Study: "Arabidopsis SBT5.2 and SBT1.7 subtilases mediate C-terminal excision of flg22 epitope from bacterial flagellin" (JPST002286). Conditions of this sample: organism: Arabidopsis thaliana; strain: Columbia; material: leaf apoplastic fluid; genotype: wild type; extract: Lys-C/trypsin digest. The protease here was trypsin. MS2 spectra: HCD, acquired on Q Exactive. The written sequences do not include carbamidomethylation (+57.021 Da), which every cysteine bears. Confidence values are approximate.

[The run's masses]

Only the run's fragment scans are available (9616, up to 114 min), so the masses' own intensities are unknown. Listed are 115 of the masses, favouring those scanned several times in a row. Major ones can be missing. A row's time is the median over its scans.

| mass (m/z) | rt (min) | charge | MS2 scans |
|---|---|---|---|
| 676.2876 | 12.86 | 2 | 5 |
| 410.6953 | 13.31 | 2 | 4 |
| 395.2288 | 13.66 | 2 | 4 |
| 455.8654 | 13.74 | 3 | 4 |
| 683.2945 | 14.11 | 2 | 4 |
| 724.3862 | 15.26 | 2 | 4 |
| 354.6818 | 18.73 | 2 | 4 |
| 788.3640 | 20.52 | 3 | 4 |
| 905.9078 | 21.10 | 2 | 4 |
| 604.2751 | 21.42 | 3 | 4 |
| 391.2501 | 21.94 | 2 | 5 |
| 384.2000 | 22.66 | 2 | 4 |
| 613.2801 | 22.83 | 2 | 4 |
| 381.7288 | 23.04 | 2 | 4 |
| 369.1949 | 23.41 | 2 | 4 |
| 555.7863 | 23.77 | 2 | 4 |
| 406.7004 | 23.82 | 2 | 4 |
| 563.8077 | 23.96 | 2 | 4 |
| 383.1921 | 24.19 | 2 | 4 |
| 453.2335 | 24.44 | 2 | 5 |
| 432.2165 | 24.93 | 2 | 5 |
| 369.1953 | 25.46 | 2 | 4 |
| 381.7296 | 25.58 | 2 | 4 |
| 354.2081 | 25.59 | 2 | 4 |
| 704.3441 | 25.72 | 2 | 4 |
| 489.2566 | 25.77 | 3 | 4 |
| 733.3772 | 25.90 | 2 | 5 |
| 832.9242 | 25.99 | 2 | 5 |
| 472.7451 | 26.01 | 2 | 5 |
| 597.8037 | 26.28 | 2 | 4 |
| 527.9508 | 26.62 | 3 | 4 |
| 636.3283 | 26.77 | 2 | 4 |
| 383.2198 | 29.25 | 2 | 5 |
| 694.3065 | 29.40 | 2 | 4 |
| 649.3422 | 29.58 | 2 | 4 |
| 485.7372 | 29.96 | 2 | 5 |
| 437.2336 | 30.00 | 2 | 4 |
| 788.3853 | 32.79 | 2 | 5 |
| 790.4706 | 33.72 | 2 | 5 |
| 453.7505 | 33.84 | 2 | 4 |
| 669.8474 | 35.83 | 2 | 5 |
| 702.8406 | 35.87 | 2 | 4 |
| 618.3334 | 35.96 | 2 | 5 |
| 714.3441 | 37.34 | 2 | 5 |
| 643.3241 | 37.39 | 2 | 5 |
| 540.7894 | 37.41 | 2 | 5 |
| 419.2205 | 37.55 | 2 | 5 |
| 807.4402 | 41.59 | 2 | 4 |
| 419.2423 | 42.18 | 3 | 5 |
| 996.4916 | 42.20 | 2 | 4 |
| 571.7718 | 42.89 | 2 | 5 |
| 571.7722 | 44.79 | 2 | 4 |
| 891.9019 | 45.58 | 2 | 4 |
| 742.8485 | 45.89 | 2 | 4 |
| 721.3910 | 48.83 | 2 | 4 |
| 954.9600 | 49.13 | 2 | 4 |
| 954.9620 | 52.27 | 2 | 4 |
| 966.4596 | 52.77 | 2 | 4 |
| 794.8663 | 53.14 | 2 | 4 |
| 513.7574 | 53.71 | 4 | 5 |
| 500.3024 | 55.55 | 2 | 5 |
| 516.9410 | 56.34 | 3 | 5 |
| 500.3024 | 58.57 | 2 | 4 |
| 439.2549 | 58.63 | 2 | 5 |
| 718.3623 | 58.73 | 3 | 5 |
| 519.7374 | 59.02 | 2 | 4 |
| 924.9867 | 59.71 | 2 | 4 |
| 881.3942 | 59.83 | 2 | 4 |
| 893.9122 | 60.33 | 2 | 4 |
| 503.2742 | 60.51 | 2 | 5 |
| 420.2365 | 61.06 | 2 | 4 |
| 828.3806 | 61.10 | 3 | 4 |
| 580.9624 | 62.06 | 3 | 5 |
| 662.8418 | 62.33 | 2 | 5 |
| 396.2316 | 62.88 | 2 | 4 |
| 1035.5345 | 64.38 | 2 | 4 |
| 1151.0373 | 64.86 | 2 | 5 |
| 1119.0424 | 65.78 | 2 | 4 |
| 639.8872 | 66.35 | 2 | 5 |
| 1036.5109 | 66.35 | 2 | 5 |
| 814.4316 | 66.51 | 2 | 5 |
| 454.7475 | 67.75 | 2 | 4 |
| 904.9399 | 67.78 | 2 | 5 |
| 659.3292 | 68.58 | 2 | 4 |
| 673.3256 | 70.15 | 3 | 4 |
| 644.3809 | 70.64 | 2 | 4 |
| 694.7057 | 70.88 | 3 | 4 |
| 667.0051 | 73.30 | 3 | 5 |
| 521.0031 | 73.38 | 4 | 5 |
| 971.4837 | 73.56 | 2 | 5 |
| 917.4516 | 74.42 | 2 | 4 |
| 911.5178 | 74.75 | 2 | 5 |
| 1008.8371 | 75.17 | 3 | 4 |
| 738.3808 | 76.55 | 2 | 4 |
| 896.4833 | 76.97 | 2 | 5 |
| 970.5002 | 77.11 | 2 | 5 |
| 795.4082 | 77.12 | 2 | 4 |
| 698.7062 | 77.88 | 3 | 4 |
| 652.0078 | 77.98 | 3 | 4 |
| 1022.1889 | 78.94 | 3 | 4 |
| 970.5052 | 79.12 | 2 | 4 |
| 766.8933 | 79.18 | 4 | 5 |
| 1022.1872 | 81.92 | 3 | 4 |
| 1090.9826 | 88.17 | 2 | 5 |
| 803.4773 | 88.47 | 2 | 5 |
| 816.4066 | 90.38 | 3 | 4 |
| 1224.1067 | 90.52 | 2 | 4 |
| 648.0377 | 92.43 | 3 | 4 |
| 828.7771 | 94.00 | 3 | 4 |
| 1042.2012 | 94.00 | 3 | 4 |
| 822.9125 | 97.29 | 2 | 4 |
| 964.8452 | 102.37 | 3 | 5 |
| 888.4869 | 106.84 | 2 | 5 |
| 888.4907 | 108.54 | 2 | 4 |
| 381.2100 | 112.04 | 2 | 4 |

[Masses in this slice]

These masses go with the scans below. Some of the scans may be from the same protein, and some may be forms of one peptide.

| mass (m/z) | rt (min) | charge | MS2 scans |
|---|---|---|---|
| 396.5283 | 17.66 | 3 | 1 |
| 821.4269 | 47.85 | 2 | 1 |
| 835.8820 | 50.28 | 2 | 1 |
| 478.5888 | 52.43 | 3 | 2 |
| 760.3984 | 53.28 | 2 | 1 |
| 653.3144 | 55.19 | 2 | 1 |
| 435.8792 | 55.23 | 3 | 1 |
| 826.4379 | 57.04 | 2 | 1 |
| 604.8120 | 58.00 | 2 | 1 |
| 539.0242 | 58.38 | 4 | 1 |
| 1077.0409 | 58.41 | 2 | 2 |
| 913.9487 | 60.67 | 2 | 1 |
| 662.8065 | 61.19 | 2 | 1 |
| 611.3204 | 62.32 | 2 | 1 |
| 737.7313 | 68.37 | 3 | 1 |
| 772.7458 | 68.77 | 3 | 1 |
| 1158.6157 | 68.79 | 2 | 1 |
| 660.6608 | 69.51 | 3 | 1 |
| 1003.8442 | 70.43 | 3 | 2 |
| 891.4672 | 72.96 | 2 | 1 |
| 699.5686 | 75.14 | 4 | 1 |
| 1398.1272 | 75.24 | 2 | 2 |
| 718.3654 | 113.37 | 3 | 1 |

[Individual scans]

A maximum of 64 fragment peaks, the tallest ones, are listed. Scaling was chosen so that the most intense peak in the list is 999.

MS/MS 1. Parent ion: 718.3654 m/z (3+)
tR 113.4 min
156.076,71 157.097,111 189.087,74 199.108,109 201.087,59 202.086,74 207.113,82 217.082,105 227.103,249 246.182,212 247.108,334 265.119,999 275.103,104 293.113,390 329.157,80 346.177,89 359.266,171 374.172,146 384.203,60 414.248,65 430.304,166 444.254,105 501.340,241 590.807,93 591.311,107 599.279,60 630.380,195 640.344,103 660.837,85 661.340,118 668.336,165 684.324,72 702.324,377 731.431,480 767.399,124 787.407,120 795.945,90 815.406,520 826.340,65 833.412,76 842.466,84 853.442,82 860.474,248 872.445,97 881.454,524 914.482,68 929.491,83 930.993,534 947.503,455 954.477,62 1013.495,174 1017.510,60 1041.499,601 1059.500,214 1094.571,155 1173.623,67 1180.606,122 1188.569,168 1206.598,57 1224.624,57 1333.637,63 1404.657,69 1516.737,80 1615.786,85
What each peak is: 157.097 internal VG, 189.087 internal SE-CO, 199.108 internal PE-CO, 201.087 internal EA, 217.082 internal SE, 227.103 internal PE, 246.182 y2, 265.119 a2, 275.103 b2-H2O, 293.113 b2, 329.157 internal GDR, 359.266 y3, 374.172 b3-H2O, 430.304 y4, 501.340 y5, 630.380 y6, 660.837 y12^2+, 661.340 y12^2+ iso1, 702.324 b6-H2O, 731.431 y7, 815.406 b7-H2O, 833.412 b7, 842.466 y8-H2O, 860.474 y8, 872.445 y16-H2O^2+, 881.454 y16^2+, 929.491 y9-H2O, 930.993 y17^2+, 947.503 y9, 1041.499 b9-H2O, 1059.500 b9, 1094.571 y10, 1188.569 b10-H2O, 1404.657 b12-H2O
Candidate: EYVGDRLPEFSETEAALVK, probability 99%
Source protein: Myrosinase 1 (TGG1, P37702, Arabidopsis thaliana)

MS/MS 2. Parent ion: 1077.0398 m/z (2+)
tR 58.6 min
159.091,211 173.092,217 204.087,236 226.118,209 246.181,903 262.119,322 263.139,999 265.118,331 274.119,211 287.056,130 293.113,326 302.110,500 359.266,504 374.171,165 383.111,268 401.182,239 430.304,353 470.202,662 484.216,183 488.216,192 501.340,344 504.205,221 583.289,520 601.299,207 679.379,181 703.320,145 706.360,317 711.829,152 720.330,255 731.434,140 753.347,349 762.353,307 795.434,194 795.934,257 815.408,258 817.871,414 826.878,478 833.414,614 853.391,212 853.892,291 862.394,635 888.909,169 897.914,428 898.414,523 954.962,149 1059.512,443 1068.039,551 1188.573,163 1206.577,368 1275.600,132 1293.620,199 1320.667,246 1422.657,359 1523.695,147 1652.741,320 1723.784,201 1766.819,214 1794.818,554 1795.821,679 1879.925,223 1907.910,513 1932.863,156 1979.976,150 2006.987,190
Same neutral mass as scan 1, in a different charge state, but 55 min earlier. Shared peaks include scan 1's b2, b7, b9, y2, y3, y4, y5 and y7.
What each peak is: 246.181 y2, 263.139 internal YV, 265.118 a2, 293.113 b2, 359.266 y3, 374.171 b3-H2O, 430.304 y4, 501.340 y5, 703.320 b12-NH3^2+, 711.829 b12^2+, 720.330 b6, 731.434 y7, 753.347 b13-H2O^2+, 762.353 b13^2+, 795.434 y14^2+, 795.934 y14^2+ iso1, 815.408 b7-H2O, 817.871 b14-H2O^2+, 826.878 b14^2+, 833.414 b7, 853.391 b15-H2O^2+, 853.892 b15-NH3^2+, 862.394 b15^2+, 888.909 b16-H2O^2+, 897.914 b16^2+, 898.414 b16^2+ iso1, 1059.512 b9, 1068.039 parent-H2O^2+, 1188.573 b10-H2O, 1206.577 b10, 1275.600 b11-H2O, 1293.620 b11, 1320.667 y12, 1422.657 b12, 1523.695 b13, 1652.741 b14, 1723.784 b15, 1766.819 a16, 1794.818 b16, 1795.821 b16 iso1, 1907.910 b17, 2006.987 b18
Candidate: EYVGDRLPEFSETEAALVK, probability 99%
Source protein: Myrosinase 1 (TGG1, P37702, Arabidopsis thaliana)

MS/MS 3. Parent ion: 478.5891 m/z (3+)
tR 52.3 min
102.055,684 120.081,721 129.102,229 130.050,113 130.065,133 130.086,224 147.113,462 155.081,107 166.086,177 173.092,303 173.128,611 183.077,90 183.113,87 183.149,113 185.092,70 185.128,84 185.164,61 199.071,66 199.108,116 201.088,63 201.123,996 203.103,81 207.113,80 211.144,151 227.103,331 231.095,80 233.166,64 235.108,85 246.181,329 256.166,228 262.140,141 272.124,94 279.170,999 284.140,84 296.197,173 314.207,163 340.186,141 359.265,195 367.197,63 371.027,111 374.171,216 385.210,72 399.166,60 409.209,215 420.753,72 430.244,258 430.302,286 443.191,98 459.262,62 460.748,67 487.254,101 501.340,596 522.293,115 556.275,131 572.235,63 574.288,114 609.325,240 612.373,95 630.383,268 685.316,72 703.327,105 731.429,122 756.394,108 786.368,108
Against scan 2, the neutral mass is about 719.32 Da lighter. Recurring here: that scan's y2, y3, y4, y5 and y7. Shifted by that mass: that scan's b9 to 340.186 (b3 here), b10 to 487.254 (b4 here), b11 to 574.288 (b5 here), b12 to 703.327 (b6 here).
What each peak is: 102.055 imm. E, 120.081 imm. F, 129.102 y1-H2O, 130.086 y1-NH3, 147.113 y1, 183.149 a2, 211.144 b2, 246.181 y2, 256.166 internal AAL, 272.124 internal EAA, 340.186 b3, 359.265 y3, 374.171 internal PEF, 385.210 internal EAAL, 430.302 y4, 459.262 a4, 487.254 b4, 501.340 y5, 556.275 b5-H2O, 574.288 b5, 612.373 y6-H2O, 630.383 y6, 685.316 b6-H2O, 703.327 b6, 731.429 y7, 786.368 b7-H2O
Candidate: LPEFSETEAALVK, probability 99%
Source protein: Myrosinase 1 (TGG1, P37702, Arabidopsis thaliana)
Apparently also in the isolation window: EAFSLFDK/2 at m/z 478.74, with 201.088 b2, 262.140 y2, 409.209 y3, 522.293 y4, 609.325 y5, 756.394 y6

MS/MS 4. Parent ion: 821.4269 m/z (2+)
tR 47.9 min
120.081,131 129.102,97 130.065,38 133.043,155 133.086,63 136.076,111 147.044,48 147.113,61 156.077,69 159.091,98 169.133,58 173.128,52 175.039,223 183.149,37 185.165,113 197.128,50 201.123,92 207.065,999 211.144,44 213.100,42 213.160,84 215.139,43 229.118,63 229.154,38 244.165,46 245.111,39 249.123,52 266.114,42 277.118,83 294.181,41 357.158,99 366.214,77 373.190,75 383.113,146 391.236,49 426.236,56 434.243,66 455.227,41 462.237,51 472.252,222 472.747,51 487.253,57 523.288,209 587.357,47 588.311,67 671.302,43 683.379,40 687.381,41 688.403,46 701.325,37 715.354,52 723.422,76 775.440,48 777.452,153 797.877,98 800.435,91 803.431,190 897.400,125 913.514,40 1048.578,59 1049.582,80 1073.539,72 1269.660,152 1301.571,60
What each peak is: 129.102 y1-H2O, 133.043 imm. C(cam), 147.113 y1, 185.165 a2, 213.160 b2, 373.190 b3, 455.227 y4-NH3, 472.252 y4, 715.354 y13^2+, 800.435 y8, 913.514 y9, 1073.539 y10, 1269.660 y12
Candidate: LVCPVCLGTGLPNNK, probability 99%
Source protein: Protein PHOTOSYSTEM I ASSEMBLY 2, chloroplastic (PSA2, O64750, Arabidopsis thaliana)

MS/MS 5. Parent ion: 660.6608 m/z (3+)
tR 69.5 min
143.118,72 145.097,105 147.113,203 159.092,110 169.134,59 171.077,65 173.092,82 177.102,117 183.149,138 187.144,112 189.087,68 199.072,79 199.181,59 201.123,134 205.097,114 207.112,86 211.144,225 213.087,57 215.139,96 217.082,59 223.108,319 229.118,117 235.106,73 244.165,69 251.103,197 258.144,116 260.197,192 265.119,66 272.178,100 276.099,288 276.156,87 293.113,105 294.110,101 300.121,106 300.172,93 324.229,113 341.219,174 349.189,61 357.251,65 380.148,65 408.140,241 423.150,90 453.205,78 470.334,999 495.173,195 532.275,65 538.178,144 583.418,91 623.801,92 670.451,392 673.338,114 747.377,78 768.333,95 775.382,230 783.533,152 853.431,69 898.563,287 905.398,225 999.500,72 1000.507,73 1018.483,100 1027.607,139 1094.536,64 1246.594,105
What each peak is: 147.113 y1, 189.087 a2, 199.072 b2-H2O, 217.082 b2, 258.144 y2-H2O, 276.156 y2, 300.121 b3-H2O, 453.205 y7^2+, 623.801 y10^2+, 673.338 y11^2+, 768.333 y6, 775.382 y13^2+, 905.398 y7, 1018.483 y8, 1246.594 y10
Candidate: ESTLGFVDLLHDDYVEK, probability 75% / none of these, probability 25%

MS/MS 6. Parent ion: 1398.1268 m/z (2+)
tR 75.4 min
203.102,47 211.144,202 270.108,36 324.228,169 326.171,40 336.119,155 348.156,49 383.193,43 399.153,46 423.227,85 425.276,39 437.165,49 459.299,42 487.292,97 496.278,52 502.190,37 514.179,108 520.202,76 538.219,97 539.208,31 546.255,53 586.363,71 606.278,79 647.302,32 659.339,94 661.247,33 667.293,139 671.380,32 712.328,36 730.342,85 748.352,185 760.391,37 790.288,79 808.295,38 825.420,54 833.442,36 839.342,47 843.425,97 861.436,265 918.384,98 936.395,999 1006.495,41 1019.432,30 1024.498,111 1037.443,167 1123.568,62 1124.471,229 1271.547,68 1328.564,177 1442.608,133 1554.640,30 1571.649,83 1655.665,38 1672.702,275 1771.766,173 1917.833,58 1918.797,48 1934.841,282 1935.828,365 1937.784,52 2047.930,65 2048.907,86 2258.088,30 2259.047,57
What each peak is: 203.102 b2, 211.144 internal PL, 270.108 internal GDP, 324.228 internal PLI, 326.171 internal DPL, 336.119 internal YGD, 348.156 b3-H2O, 383.193 internal GDPL, 399.153 internal PGDE, 423.227 y3, 437.165 internal TYGD, 487.292 internal PLIY, 514.179 internal PGDED, 520.202 b5-H2O, 538.219 b5, 586.363 internal PLIYV, 661.247 internal PGDEDF, 667.293 y5, 730.342 b7-H2O, 748.352 b7, 833.442 a8, 839.342 y7, 843.425 b8-H2O, 861.436 b8, 918.384 y8-H2O, 936.395 y8, 1006.495 b9-H2O, 1019.432 y9-H2O, 1024.498 b9, 1037.443 y9, 1123.568 b10, 1124.471 y10, 1271.547 y11, 1328.564 y12, 1442.608 y13, 1571.649 y14, 1655.665 y15-NH3, 1672.702 y15, 1771.766 y16, 1934.841 y17, 1935.828 y17 iso1, 2047.930 y18
Candidate: TTYGDPLIYVTENGFSTPGDEDFEK, probability 99%
Source protein: Myrosinase 1 (TGG1, P37702, Arabidopsis thaliana)

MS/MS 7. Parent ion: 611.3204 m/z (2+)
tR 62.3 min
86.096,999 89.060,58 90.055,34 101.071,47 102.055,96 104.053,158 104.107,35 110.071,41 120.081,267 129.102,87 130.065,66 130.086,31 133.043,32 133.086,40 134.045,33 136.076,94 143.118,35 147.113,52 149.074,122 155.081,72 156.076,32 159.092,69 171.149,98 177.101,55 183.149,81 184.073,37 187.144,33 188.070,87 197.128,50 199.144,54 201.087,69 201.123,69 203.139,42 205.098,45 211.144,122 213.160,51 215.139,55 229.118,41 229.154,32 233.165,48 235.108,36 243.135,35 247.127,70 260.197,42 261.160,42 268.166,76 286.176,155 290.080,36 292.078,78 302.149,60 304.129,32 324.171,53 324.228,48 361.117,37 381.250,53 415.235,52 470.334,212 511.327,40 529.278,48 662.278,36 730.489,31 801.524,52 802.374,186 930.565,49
What each peak is: 86.096 imm. L/I, 102.055 imm. E, 104.053 imm. M, 120.081 imm. F, 129.102 y1-H2O, 130.086 y1-NH3, 133.043 imm. C(cam), 147.113 y1, 260.197 y2, 292.078 b2, 324.228 internal IPL, 361.117 internal CEA, 470.334 y4, 730.489 y6, 801.524 y7, 930.565 y8
Candidate: MCEAFIPLLK, probability 99%
Source protein: (+)-neomenthol dehydrogenase (SDR1, Q9M2E2, Arabidopsis thaliana)

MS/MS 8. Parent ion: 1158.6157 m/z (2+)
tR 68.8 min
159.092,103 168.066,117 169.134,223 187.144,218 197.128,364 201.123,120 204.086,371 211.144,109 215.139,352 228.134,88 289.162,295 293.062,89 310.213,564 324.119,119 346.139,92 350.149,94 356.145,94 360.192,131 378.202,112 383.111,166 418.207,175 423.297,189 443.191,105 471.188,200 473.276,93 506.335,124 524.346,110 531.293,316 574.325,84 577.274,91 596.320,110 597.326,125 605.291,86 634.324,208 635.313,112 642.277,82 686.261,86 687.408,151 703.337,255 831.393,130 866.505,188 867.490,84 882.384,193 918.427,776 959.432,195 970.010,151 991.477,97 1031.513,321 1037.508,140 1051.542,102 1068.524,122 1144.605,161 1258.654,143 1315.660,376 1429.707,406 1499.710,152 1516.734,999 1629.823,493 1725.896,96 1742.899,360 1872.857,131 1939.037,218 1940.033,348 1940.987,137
What each peak is: 187.144 a2, 197.128 b2-H2O, 201.123 internal LS, 215.139 b2, 228.134 internal NL, 289.162 y3, 310.213 internal PVL, 360.192 b3-H2O, 378.202 b3, 418.207 y4, 423.297 internal PVLL, 473.276 internal LYPV, 531.293 y5, 574.325 b5, 687.408 b6, 703.337 y7, 831.393 y8, 918.427 y9, 970.010 y19^2+, 1031.513 y10, 1051.542 y20^2+, 1144.605 y11, 1258.654 y12, 1315.660 y13, 1429.707 y14, 1499.710 y15-NH3, 1516.734 y15, 1629.823 y16, 1725.896 y17-NH3, 1742.899 y17, 1939.037 y19, 1940.033 y19 iso1
Candidate: TLYPVLLSNGNLISQGDIEGGR, probability 99%
Source protein: Puromycin-sensitive aminopeptidase (MPA1, Q8H0S9, Arabidopsis thaliana)

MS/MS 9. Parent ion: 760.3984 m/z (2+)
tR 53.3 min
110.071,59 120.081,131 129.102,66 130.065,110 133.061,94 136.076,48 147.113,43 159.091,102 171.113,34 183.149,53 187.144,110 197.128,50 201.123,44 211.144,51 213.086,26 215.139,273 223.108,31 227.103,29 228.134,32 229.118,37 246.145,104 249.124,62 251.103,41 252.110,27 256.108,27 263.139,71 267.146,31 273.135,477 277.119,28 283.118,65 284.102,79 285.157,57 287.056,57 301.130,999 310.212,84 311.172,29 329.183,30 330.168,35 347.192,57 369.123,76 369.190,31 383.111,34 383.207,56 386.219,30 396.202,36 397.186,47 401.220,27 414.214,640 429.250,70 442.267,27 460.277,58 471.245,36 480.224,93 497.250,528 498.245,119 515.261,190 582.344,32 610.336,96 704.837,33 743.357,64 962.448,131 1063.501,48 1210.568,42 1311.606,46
What each peak is: 120.081 imm. F, 129.102 y1-H2O, 147.113 y1, 249.124 a2, 277.119 b2, 429.250 y4
Candidate: EFVDMLDLKPGQK, probability 50% / none of these, probability 50%
Source protein: Phosphoethanolamine N-methyltransferase 3 (NMT3, Q9C6B9, Arabidopsis thaliana), if the peptide is right

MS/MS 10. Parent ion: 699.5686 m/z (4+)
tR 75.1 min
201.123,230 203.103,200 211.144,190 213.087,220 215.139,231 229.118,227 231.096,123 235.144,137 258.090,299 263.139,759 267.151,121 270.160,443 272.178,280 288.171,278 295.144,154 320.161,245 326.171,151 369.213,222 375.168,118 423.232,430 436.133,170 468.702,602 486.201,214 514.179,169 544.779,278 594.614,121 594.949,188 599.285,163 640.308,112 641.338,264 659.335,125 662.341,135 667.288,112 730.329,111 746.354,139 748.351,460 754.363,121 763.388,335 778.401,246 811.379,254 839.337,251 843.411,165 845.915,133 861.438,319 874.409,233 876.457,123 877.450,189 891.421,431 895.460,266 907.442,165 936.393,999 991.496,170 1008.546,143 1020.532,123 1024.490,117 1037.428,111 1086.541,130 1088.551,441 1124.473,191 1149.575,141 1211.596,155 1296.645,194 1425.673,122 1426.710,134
Same neutral mass as scan 6, in a different charge state and at about the same time. Shared peaks include scan 6's b8, b9, y3, y5, y7, y8, y9 and y10.
What each peak is: 203.103 b2, 326.171 internal DPL, 423.232 y3, 468.702 y8^2+, 514.179 internal PGDED, 667.288 y5, 730.329 b7-H2O, 748.351 b7, 839.337 y7, 843.411 b8-H2O, 861.438 b8, 936.393 y8, 1024.490 b9, 1037.428 y9, 1124.473 y10
Candidate: TTYGDPLIYVTENGFSTPGDEDFEK, probability 90%
Source protein: Myrosinase 1 (TGG1, P37702, Arabidopsis thaliana)

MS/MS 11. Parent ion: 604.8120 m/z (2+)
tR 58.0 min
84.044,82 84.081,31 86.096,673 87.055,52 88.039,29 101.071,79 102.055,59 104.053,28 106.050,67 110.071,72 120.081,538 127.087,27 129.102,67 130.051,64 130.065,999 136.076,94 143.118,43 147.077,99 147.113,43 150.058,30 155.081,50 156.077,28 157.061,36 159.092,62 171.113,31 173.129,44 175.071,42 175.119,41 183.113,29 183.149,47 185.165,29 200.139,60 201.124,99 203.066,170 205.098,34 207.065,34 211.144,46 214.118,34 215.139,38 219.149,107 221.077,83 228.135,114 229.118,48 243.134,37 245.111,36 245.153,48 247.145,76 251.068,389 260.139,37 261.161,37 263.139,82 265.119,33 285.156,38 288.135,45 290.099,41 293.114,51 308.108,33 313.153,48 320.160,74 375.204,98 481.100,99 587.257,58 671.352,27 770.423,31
What each peak is: 84.044 imm. Q-NH3, 86.096 imm. L/I, 88.039 y1-H2O, 101.071 imm. Q, 106.050 y1, 120.081 imm. F, 203.066 y2-H2O, 219.149 a2, 221.077 y2, 228.135 internal GLG, 247.145 b2, 285.156 internal VQG, 290.099 y3-H2O, 308.108 y3, 375.204 b3, 671.352 b7-H2O, 770.423 b8-H2O
Candidate: FVQGLGSVLSDS, probability 60% / none of these, probability 40%
Source protein: Puromycin-sensitive aminopeptidase (MPA1, Q8H0S9, Arabidopsis thaliana), if the peptide is right

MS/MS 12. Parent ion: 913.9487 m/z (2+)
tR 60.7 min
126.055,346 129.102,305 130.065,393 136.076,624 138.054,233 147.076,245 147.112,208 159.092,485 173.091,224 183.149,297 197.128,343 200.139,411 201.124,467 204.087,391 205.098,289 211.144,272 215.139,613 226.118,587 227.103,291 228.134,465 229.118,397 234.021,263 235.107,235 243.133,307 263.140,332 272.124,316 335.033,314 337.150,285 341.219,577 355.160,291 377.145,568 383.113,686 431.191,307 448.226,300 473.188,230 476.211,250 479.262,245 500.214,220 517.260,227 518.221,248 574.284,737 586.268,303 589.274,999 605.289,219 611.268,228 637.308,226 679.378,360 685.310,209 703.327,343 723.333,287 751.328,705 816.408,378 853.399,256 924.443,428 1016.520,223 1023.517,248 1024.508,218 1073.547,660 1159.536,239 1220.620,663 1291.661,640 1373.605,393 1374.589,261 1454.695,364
What each peak is: 129.102 y1-H2O, 136.076 imm. Y, 147.112 y1, 173.091 a2, 272.124 b3, 355.160 b4-H2O, 517.260 y5, 518.221 b5-H2O, 574.284 y6, 685.310 y7-H2O, 703.327 y7, 816.408 y8, 1016.520 y10, 1073.547 y11, 1220.620 y12, 1291.661 y13, 1454.695 y14
Candidate: EAATYAFGSILEGPSADK, probability 99%
Source protein: Importin subunit beta-1 (KPNB1, Q9FJD4, Arabidopsis thaliana)

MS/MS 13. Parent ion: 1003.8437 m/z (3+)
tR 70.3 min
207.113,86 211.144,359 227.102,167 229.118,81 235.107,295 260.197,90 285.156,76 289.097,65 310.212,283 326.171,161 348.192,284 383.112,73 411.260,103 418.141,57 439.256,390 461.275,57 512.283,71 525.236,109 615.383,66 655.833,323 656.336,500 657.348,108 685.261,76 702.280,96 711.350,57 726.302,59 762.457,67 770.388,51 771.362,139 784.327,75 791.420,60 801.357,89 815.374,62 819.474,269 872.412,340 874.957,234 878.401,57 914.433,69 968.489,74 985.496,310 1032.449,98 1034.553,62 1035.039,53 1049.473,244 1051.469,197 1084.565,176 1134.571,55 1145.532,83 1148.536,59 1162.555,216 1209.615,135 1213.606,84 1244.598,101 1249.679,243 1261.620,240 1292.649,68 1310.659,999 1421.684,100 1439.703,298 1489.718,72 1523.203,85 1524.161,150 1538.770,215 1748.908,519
What each peak is: 207.113 a2, 211.144 internal PI, 227.102 internal EP, 229.118 internal VE, 235.107 b2, 260.197 y2, 285.156 internal NGL, 289.097 internal CQ, 310.212 internal LVP, 326.171 internal VEP, 348.192 b3, 418.141 internal CQE, 439.256 internal PIVE, 461.275 b4, 512.283 y4, 655.833 y12^2+, 656.336 y6, 711.350 y13-H2O^2+, 771.362 y7, 872.412 y8, 874.957 y16^2+, 878.401 b7, 985.496 y9, 1032.449 b9-NH3, 1049.473 b9, 1084.565 y10, 1145.532 b10-NH3, 1162.555 b10, 1213.606 y11, 1244.598 b11-NH3, 1261.620 b11, 1292.649 y12-H2O, 1310.659 y12, 1421.684 y13-H2O, 1439.703 y13, 1538.770 y14, 1748.908 y16
Candidate: YAIICQENGLVPIVEPEVLTDGSHDIK, probability 99%
Source protein: Fructose-bisphosphate aldolase 5, cytosolic (FBA5, O65581, Arabidopsis thaliana)

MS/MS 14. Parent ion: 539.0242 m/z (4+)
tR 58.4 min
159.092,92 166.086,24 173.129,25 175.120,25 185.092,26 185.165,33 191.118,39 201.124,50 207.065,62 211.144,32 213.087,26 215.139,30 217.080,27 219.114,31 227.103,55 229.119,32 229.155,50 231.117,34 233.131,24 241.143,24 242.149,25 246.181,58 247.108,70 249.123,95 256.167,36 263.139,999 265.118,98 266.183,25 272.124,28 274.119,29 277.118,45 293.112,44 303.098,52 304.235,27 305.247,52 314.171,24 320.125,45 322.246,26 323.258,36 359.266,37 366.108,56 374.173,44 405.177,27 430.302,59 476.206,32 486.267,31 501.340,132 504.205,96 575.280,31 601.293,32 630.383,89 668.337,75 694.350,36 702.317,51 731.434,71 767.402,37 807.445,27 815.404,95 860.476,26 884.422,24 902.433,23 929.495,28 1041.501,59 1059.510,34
Same neutral mass as scan 2, at another charge and at about the same time. Recurring here: scan 2's b2, b9, y2, y3, y4, y5 and y7.
What each peak is: 229.155 y2-NH3, 246.181 y2, 256.167 internal AAL, 265.118 a2, 272.124 internal VGD, 293.112 b2, 359.266 y3, 374.173 b3-H2O, 430.302 y4, 501.340 y5, 630.383 y6, 702.317 b6-H2O, 731.434 y7, 815.404 b7-H2O, 860.476 y8, 929.495 y9-H2O, 1041.501 b9-H2O, 1059.510 b9
Candidate: EYVGDRLPEFSETEAALVK, probability 99%
Source protein: Myrosinase 1 (TGG1, P37702, Arabidopsis thaliana)

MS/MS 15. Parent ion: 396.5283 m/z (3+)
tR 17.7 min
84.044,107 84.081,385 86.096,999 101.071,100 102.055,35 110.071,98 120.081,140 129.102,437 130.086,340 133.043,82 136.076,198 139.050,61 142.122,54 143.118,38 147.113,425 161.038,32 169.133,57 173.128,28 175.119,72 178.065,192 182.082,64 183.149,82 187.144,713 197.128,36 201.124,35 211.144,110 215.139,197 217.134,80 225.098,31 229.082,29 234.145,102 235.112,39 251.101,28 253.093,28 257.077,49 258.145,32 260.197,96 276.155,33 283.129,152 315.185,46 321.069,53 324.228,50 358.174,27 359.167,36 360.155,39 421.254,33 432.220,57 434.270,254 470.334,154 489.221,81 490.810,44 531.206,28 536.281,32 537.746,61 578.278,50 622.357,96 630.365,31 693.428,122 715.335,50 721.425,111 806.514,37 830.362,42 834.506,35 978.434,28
What each peak is: 84.044 imm. E-H2O, 84.081 imm. K-NH3, 86.096 imm. L/I, 101.071 imm. Q, 102.055 imm. E, 110.071 imm. H, 120.081 imm. F, 129.102 y1-H2O, 130.086 y1-NH3, 147.113 y1, 183.149 a2, 211.144 b2, 234.145 y2, 358.174 y6^2+, 360.155 internal PFD, 489.221 y8^2+, 537.746 y9^2+, 578.278 y5, 715.335 y6, 830.362 y7
Candidate: LPFDHSQESK, probability 99%
Source protein: Myrosinase 1 (TGG1, P37702, Arabidopsis thaliana)

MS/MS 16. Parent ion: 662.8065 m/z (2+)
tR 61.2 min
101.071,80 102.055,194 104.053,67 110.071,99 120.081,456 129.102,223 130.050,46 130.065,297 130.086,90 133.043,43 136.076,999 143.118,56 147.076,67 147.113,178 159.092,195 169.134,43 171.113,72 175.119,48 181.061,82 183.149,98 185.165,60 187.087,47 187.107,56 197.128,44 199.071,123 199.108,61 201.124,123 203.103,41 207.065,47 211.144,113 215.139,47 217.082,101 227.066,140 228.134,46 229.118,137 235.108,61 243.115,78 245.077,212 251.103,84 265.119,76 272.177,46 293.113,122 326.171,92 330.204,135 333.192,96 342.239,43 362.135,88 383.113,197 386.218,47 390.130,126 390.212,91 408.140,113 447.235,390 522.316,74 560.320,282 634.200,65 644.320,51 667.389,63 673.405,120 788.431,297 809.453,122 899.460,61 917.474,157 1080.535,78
What each peak is: 102.055 a1, 129.102 y1-H2O, 130.086 y1-NH3, 136.076 imm. Y, 143.118 internal IG-CO, 147.113 y1, 159.092 imm. W, 171.113 internal IG, 201.124 internal DI-CO, 217.082 a2, 227.066 b2-H2O, 228.134 internal IGG, 229.118 internal DI, 245.077 b2, 265.119 internal YE-CO, 293.113 internal YE, 333.192 y2, 390.130 b3-H2O, 390.212 y3, 408.140 b3, 447.235 y4, 560.320 y5, 634.200 b5-H2O, 673.405 y6, 788.431 y7, 899.460 y8-H2O, 917.474 y8, 1080.535 y9
Candidate: EDYEDIIGGWK, probability 99%
Source protein: Phosphoethanolamine N-methyltransferase 3 (NMT3, Q9C6B9, Arabidopsis thaliana)

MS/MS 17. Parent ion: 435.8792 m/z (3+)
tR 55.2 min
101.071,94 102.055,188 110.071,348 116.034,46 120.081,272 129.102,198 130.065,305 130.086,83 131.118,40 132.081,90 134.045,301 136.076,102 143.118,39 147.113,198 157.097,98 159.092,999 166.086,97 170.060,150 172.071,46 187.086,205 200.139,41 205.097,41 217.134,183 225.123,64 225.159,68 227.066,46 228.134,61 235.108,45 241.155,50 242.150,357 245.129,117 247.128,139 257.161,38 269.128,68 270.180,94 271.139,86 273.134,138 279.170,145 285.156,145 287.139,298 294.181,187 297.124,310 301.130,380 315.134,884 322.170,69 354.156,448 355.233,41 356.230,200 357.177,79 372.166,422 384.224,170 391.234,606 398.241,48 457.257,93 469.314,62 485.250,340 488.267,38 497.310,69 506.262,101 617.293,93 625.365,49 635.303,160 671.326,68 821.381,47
What each peak is: 102.055 imm. E, 110.071 imm. H, 120.081 imm. F, 129.102 y1-H2O, 130.086 y1-NH3, 136.076 imm. Y, 147.113 y1, 159.092 imm. W, 217.134 internal PF-CO, 235.108 internal YA, 245.129 internal PF, 273.134 a2, 294.181 y2, 301.130 b2, 354.156 b3-H2O, 372.166 b3, 391.234 y3, 457.257 a4, 485.250 b4, 506.262 y4, 617.293 y5-H2O, 635.303 y5, 671.326 b5, 821.381 y6
Candidate: HYALWEDPFK, probability 99%
Source protein: Puromycin-sensitive aminopeptidase (MPA1, Q8H0S9, Arabidopsis thaliana)

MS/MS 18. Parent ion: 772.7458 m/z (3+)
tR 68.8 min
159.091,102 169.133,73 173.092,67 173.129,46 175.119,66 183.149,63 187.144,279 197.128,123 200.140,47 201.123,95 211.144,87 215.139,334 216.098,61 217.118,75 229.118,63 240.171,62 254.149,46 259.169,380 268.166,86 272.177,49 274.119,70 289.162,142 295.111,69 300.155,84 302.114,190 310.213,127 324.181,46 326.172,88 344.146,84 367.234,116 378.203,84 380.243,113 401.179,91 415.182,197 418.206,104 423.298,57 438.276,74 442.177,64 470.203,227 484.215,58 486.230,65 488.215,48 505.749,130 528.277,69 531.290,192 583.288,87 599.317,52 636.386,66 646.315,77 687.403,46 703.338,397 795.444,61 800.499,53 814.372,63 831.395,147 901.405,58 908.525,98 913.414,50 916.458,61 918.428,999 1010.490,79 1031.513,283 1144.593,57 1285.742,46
Same neutral mass as scan 8, in a different charge state and at about the same time. Recurring here: that scan's y3, y4, y5, y7, y8, y9, y10 and y11.
What each peak is: 173.129 internal LS-CO, 175.119 y1, 187.144 a2, 197.128 b2-H2O, 201.123 internal LS, 215.139 b2, 216.098 internal SQ, 229.118 internal DI, 289.162 y3, 300.155 internal IEG, 310.213 internal PVL, 378.203 b3, 401.179 y4-NH3, 415.182 internal GDIE, 418.206 y4, 423.298 internal PVLL, 531.290 y5, 646.315 y6, 687.403 b6, 703.338 y7, 800.499 b7, 814.372 y8-NH3, 831.395 y8, 901.405 y9-NH3, 918.428 y9, 1031.513 y10, 1144.593 y11
Candidate: TLYPVLLSNGNLISQGDIEGGR, probability 99%
Source protein: Puromycin-sensitive aminopeptidase (MPA1, Q8H0S9, Arabidopsis thaliana)

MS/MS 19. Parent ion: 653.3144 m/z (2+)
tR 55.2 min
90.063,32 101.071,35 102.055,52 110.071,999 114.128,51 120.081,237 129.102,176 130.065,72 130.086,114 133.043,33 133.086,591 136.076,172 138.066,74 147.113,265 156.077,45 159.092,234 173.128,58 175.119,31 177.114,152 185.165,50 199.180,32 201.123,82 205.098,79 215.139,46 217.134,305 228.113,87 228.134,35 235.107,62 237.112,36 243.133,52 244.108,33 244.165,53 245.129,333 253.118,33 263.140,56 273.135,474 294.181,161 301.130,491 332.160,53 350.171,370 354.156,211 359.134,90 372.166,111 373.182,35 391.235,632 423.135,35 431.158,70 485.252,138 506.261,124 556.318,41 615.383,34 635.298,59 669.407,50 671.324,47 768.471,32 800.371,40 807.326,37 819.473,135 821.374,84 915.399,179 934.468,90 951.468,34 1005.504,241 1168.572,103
The same neutral mass as scan 17, at another charge and at about the same time. Recurring here: scan 17's b3, b4, b5, y1, y2, y3, y4 and y5.
What each peak is: 102.055 imm. E, 110.071 imm. H, 120.081 imm. F, 129.102 y1-H2O, 130.086 y1-NH3, 136.076 imm. Y, 147.113 y1, 159.092 imm. W, 217.134 internal PF-CO, 235.107 internal YA, 245.129 internal PF, 273.135 a2, 294.181 y2, 301.130 b2, 354.156 b3-H2O, 372.166 b3, 391.235 y3, 431.158 internal WED, 485.252 b4, 506.261 y4, 635.298 y5, 671.324 b5, 800.371 b6, 915.399 b7, 934.468 y7, 1005.504 y8, 1168.572 y9
Candidate: HYALWEDPFK, probability 99%
Source protein: Puromycin-sensitive aminopeptidase (MPA1, Q8H0S9, Arabidopsis thaliana)

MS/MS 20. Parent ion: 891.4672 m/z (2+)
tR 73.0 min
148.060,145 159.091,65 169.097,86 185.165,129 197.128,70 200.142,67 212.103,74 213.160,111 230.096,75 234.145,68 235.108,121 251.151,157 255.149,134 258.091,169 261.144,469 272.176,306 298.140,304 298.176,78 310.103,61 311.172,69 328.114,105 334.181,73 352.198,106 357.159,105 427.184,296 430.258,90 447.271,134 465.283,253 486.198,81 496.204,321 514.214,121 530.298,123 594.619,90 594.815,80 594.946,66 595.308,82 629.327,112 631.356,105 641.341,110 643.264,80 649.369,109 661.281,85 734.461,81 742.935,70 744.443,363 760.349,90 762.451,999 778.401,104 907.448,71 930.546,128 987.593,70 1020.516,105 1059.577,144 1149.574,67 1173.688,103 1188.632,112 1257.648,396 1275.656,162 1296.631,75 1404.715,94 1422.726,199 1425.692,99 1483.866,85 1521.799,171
What each peak is: 148.060 y1, 169.097 internal PA, 185.165 internal VL-CO, 213.160 internal VL, 235.108 internal SF, 251.151 b2, 261.144 y2, 298.140 internal PAE, 298.176 internal LPS, 352.198 b3, 427.184 internal PAEE, 430.258 b8^2+, 447.271 b4-H2O, 465.283 b4, 514.214 internal PAEES, 530.298 b10^2+, 594.815 b11^2+, 595.308 internal PSLPAE, 629.327 b12-H2O^2+, 631.356 b6-H2O, 649.369 b6, 661.281 internal PAEESF, 734.461 a7, 744.443 b7-H2O, 762.451 b7, 930.546 b9, 1059.577 b10, 1188.632 b11, 1257.648 b12-H2O, 1275.656 b12, 1404.715 b13-H2O, 1422.726 b13, 1521.799 b14
Candidate: HLTLPSLPAEESFVLE, probability 99%
Source protein: Puromycin-sensitive aminopeptidase (MPA1, Q8H0S9, Arabidopsis thaliana)

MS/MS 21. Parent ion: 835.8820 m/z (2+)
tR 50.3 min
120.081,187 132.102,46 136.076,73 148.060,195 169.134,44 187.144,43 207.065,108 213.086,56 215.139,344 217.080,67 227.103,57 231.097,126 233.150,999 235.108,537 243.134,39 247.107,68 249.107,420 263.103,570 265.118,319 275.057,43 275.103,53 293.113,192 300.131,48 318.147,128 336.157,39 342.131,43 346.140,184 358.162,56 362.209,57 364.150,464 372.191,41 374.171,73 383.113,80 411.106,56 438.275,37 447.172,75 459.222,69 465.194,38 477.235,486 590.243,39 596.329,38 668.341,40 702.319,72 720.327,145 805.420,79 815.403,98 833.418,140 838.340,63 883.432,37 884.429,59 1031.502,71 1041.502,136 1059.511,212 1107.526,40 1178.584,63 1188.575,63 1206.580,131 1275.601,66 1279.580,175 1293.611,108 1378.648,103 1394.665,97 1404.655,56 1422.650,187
Compared with scan 2, the neutral mass is about 482.32 Da lighter. Shared peaks include that scan's b2, b6, b7, b9, b10, b11 and b12. Moved by the same mass: scan 2's y12 to 838.340 (y7 here).
What each peak is: 120.081 imm. F, 136.076 imm. Y, 148.060 y1, 231.097 y2-H2O, 249.107 y2, 265.118 a2, 275.103 b2-H2O, 293.113 b2, 346.140 internal EFS-H2O, 364.150 internal EFS, 374.171 b3-H2O, 447.172 y4-H2O, 465.194 internal FSET, 590.243 internal PEFSE, 702.319 b6-H2O, 720.327 b6, 805.420 a7, 815.403 b7-H2O, 833.418 b7, 838.340 y7, 1041.502 b9-H2O, 1059.511 b9, 1107.526 y9, 1178.584 a10, 1188.575 b10-H2O, 1206.580 b10, 1275.601 b11-H2O, 1279.580 y11, 1293.611 b11, 1378.648 y12, 1394.665 a12, 1404.655 b12-H2O, 1422.650 b12
Candidate: EYVGDRLPEFSETE, probability 99%
Source protein: Myrosinase 1 (TGG1, P37702, Arabidopsis thaliana)

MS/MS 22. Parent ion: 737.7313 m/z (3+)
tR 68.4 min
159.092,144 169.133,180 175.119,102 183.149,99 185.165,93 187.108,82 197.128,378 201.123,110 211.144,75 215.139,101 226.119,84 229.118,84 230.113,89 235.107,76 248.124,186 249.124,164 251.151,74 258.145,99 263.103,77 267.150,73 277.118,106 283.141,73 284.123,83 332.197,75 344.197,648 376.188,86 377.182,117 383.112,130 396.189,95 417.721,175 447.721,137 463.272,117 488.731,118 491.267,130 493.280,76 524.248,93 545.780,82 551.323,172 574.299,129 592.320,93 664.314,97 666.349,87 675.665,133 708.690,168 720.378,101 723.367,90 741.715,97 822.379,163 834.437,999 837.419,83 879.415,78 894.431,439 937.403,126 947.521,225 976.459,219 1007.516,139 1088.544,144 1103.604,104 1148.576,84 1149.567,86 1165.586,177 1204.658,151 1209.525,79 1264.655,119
What each peak is: 251.151 b2, 258.145 internal TGV, 284.123 internal PAD, 417.721 y8^2+, 447.721 b8^2+, 493.280 b4, 545.780 b10-H2O^2+, 551.323 y5, 666.349 y6, 723.367 b6, 834.437 y8, 837.419 b7, 894.431 b8, 947.521 y9, 1007.516 b9, 1103.604 y11, 1165.586 b11, 1204.658 y12, 1264.655 b12
Candidate: HLELTENGITGVIPADFGSLK, probability 90%
Source protein: DNA damage-repair/toleration protein DRT100 (DRT100, Q00874, Arabidopsis thaliana)

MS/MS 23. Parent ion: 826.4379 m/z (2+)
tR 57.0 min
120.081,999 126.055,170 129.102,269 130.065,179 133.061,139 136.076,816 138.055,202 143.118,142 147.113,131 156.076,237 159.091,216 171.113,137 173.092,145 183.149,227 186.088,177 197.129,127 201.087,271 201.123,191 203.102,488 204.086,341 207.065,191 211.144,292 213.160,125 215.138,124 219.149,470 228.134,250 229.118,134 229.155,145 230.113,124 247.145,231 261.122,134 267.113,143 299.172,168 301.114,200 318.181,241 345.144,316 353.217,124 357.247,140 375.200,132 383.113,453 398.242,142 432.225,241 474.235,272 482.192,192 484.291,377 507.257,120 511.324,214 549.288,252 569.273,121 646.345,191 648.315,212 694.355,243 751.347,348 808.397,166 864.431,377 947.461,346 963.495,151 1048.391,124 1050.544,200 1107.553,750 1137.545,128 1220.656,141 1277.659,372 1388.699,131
What each peak is: 120.081 imm. F, 129.102 y1-H2O, 147.113 y1, 219.149 a2, 228.134 internal GLG, 247.145 b2, 299.172 internal QGL, 375.200 b3, 398.242 internal VQGL, 432.225 b4, 549.288 y5, 694.355 y14-H2O^2+, 751.347 y7, 864.431 y8, 963.495 y9, 1107.553 y11, 1388.699 y14-NH3
Candidate: FVQGLGSVLSDSSLDK, probability 90%
Source protein: Puromycin-sensitive aminopeptidase (MPA1, Q8H0S9, Arabidopsis thaliana)

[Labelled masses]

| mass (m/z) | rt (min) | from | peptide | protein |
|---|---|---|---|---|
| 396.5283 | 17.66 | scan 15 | LPFDHSQESK | TGG1 |
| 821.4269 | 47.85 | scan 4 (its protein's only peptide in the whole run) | LVCPVCLGTGLPNNK | PSA2 (rests on one peptide) |
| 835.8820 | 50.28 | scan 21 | EYVGDRLPEFSETE | TGG1 |
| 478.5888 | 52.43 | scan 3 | LPEFSETEAALVK | TGG1 |
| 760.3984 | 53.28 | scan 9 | EFVDMLDLKPGQK (only a guess) | NMT3, if the peptide is right |
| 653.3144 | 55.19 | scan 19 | HYALWEDPFK | MPA1 |
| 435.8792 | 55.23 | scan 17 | HYALWEDPFK | MPA1 |
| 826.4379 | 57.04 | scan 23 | FVQGLGSVLSDSSLDK | MPA1 |
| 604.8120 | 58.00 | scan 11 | FVQGLGSVLSDS (uncertain) | MPA1, if the peptide is right |
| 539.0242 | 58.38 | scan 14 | EYVGDRLPEFSETEAALVK | TGG1 |
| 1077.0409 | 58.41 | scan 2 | EYVGDRLPEFSETEAALVK | TGG1 |
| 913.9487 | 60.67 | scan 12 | EAATYAFGSILEGPSADK | KPNB1 |
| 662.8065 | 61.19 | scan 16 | EDYEDIIGGWK | NMT3 |
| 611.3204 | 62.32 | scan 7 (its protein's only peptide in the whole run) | MCEAFIPLLK | SDR1 (rests on one peptide) |
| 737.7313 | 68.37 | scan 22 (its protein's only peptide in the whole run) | HLELTENGITGVIPADFGSLK | DRT100 (rests on one peptide) |
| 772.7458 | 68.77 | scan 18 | TLYPVLLSNGNLISQGDIEGGR | MPA1 |
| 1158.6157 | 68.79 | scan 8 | TLYPVLLSNGNLISQGDIEGGR | MPA1 |
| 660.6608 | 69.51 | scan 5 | ESTLGFVDLLHDDYVEK (uncertain) | - |
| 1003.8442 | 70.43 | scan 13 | YAIICQENGLVPIVEPEVLTDGSHDIK | FBA5 |
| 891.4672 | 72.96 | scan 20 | HLTLPSLPAEESFVLE | MPA1 |
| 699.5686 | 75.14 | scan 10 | TTYGDPLIYVTENGFSTPGDEDFEK | TGG1 |
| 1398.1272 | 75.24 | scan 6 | TTYGDPLIYVTENGFSTPGDEDFEK | TGG1 |
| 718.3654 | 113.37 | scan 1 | EYVGDRLPEFSETEAALVK | TGG1 |

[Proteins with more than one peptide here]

- Scans 1, 2, 3, 6, 10, 14, 15 and 21: 5 peptides of Myrosinase 1 (TGG1, P37702, Arabidopsis thaliana). These scans cover residues 281-290, 319-337 and 409-433 of its 541 residues.
- Scans 8, 17, 18, 19, 20 and 23: 4 peptides of Puromycin-sensitive aminopeptidase (MPA1, Q8H0S9, Arabidopsis thaliana). These scans cover residues 82-97, 154-185 and 607-622 of its 883 residues. Scan 11 may belong here too.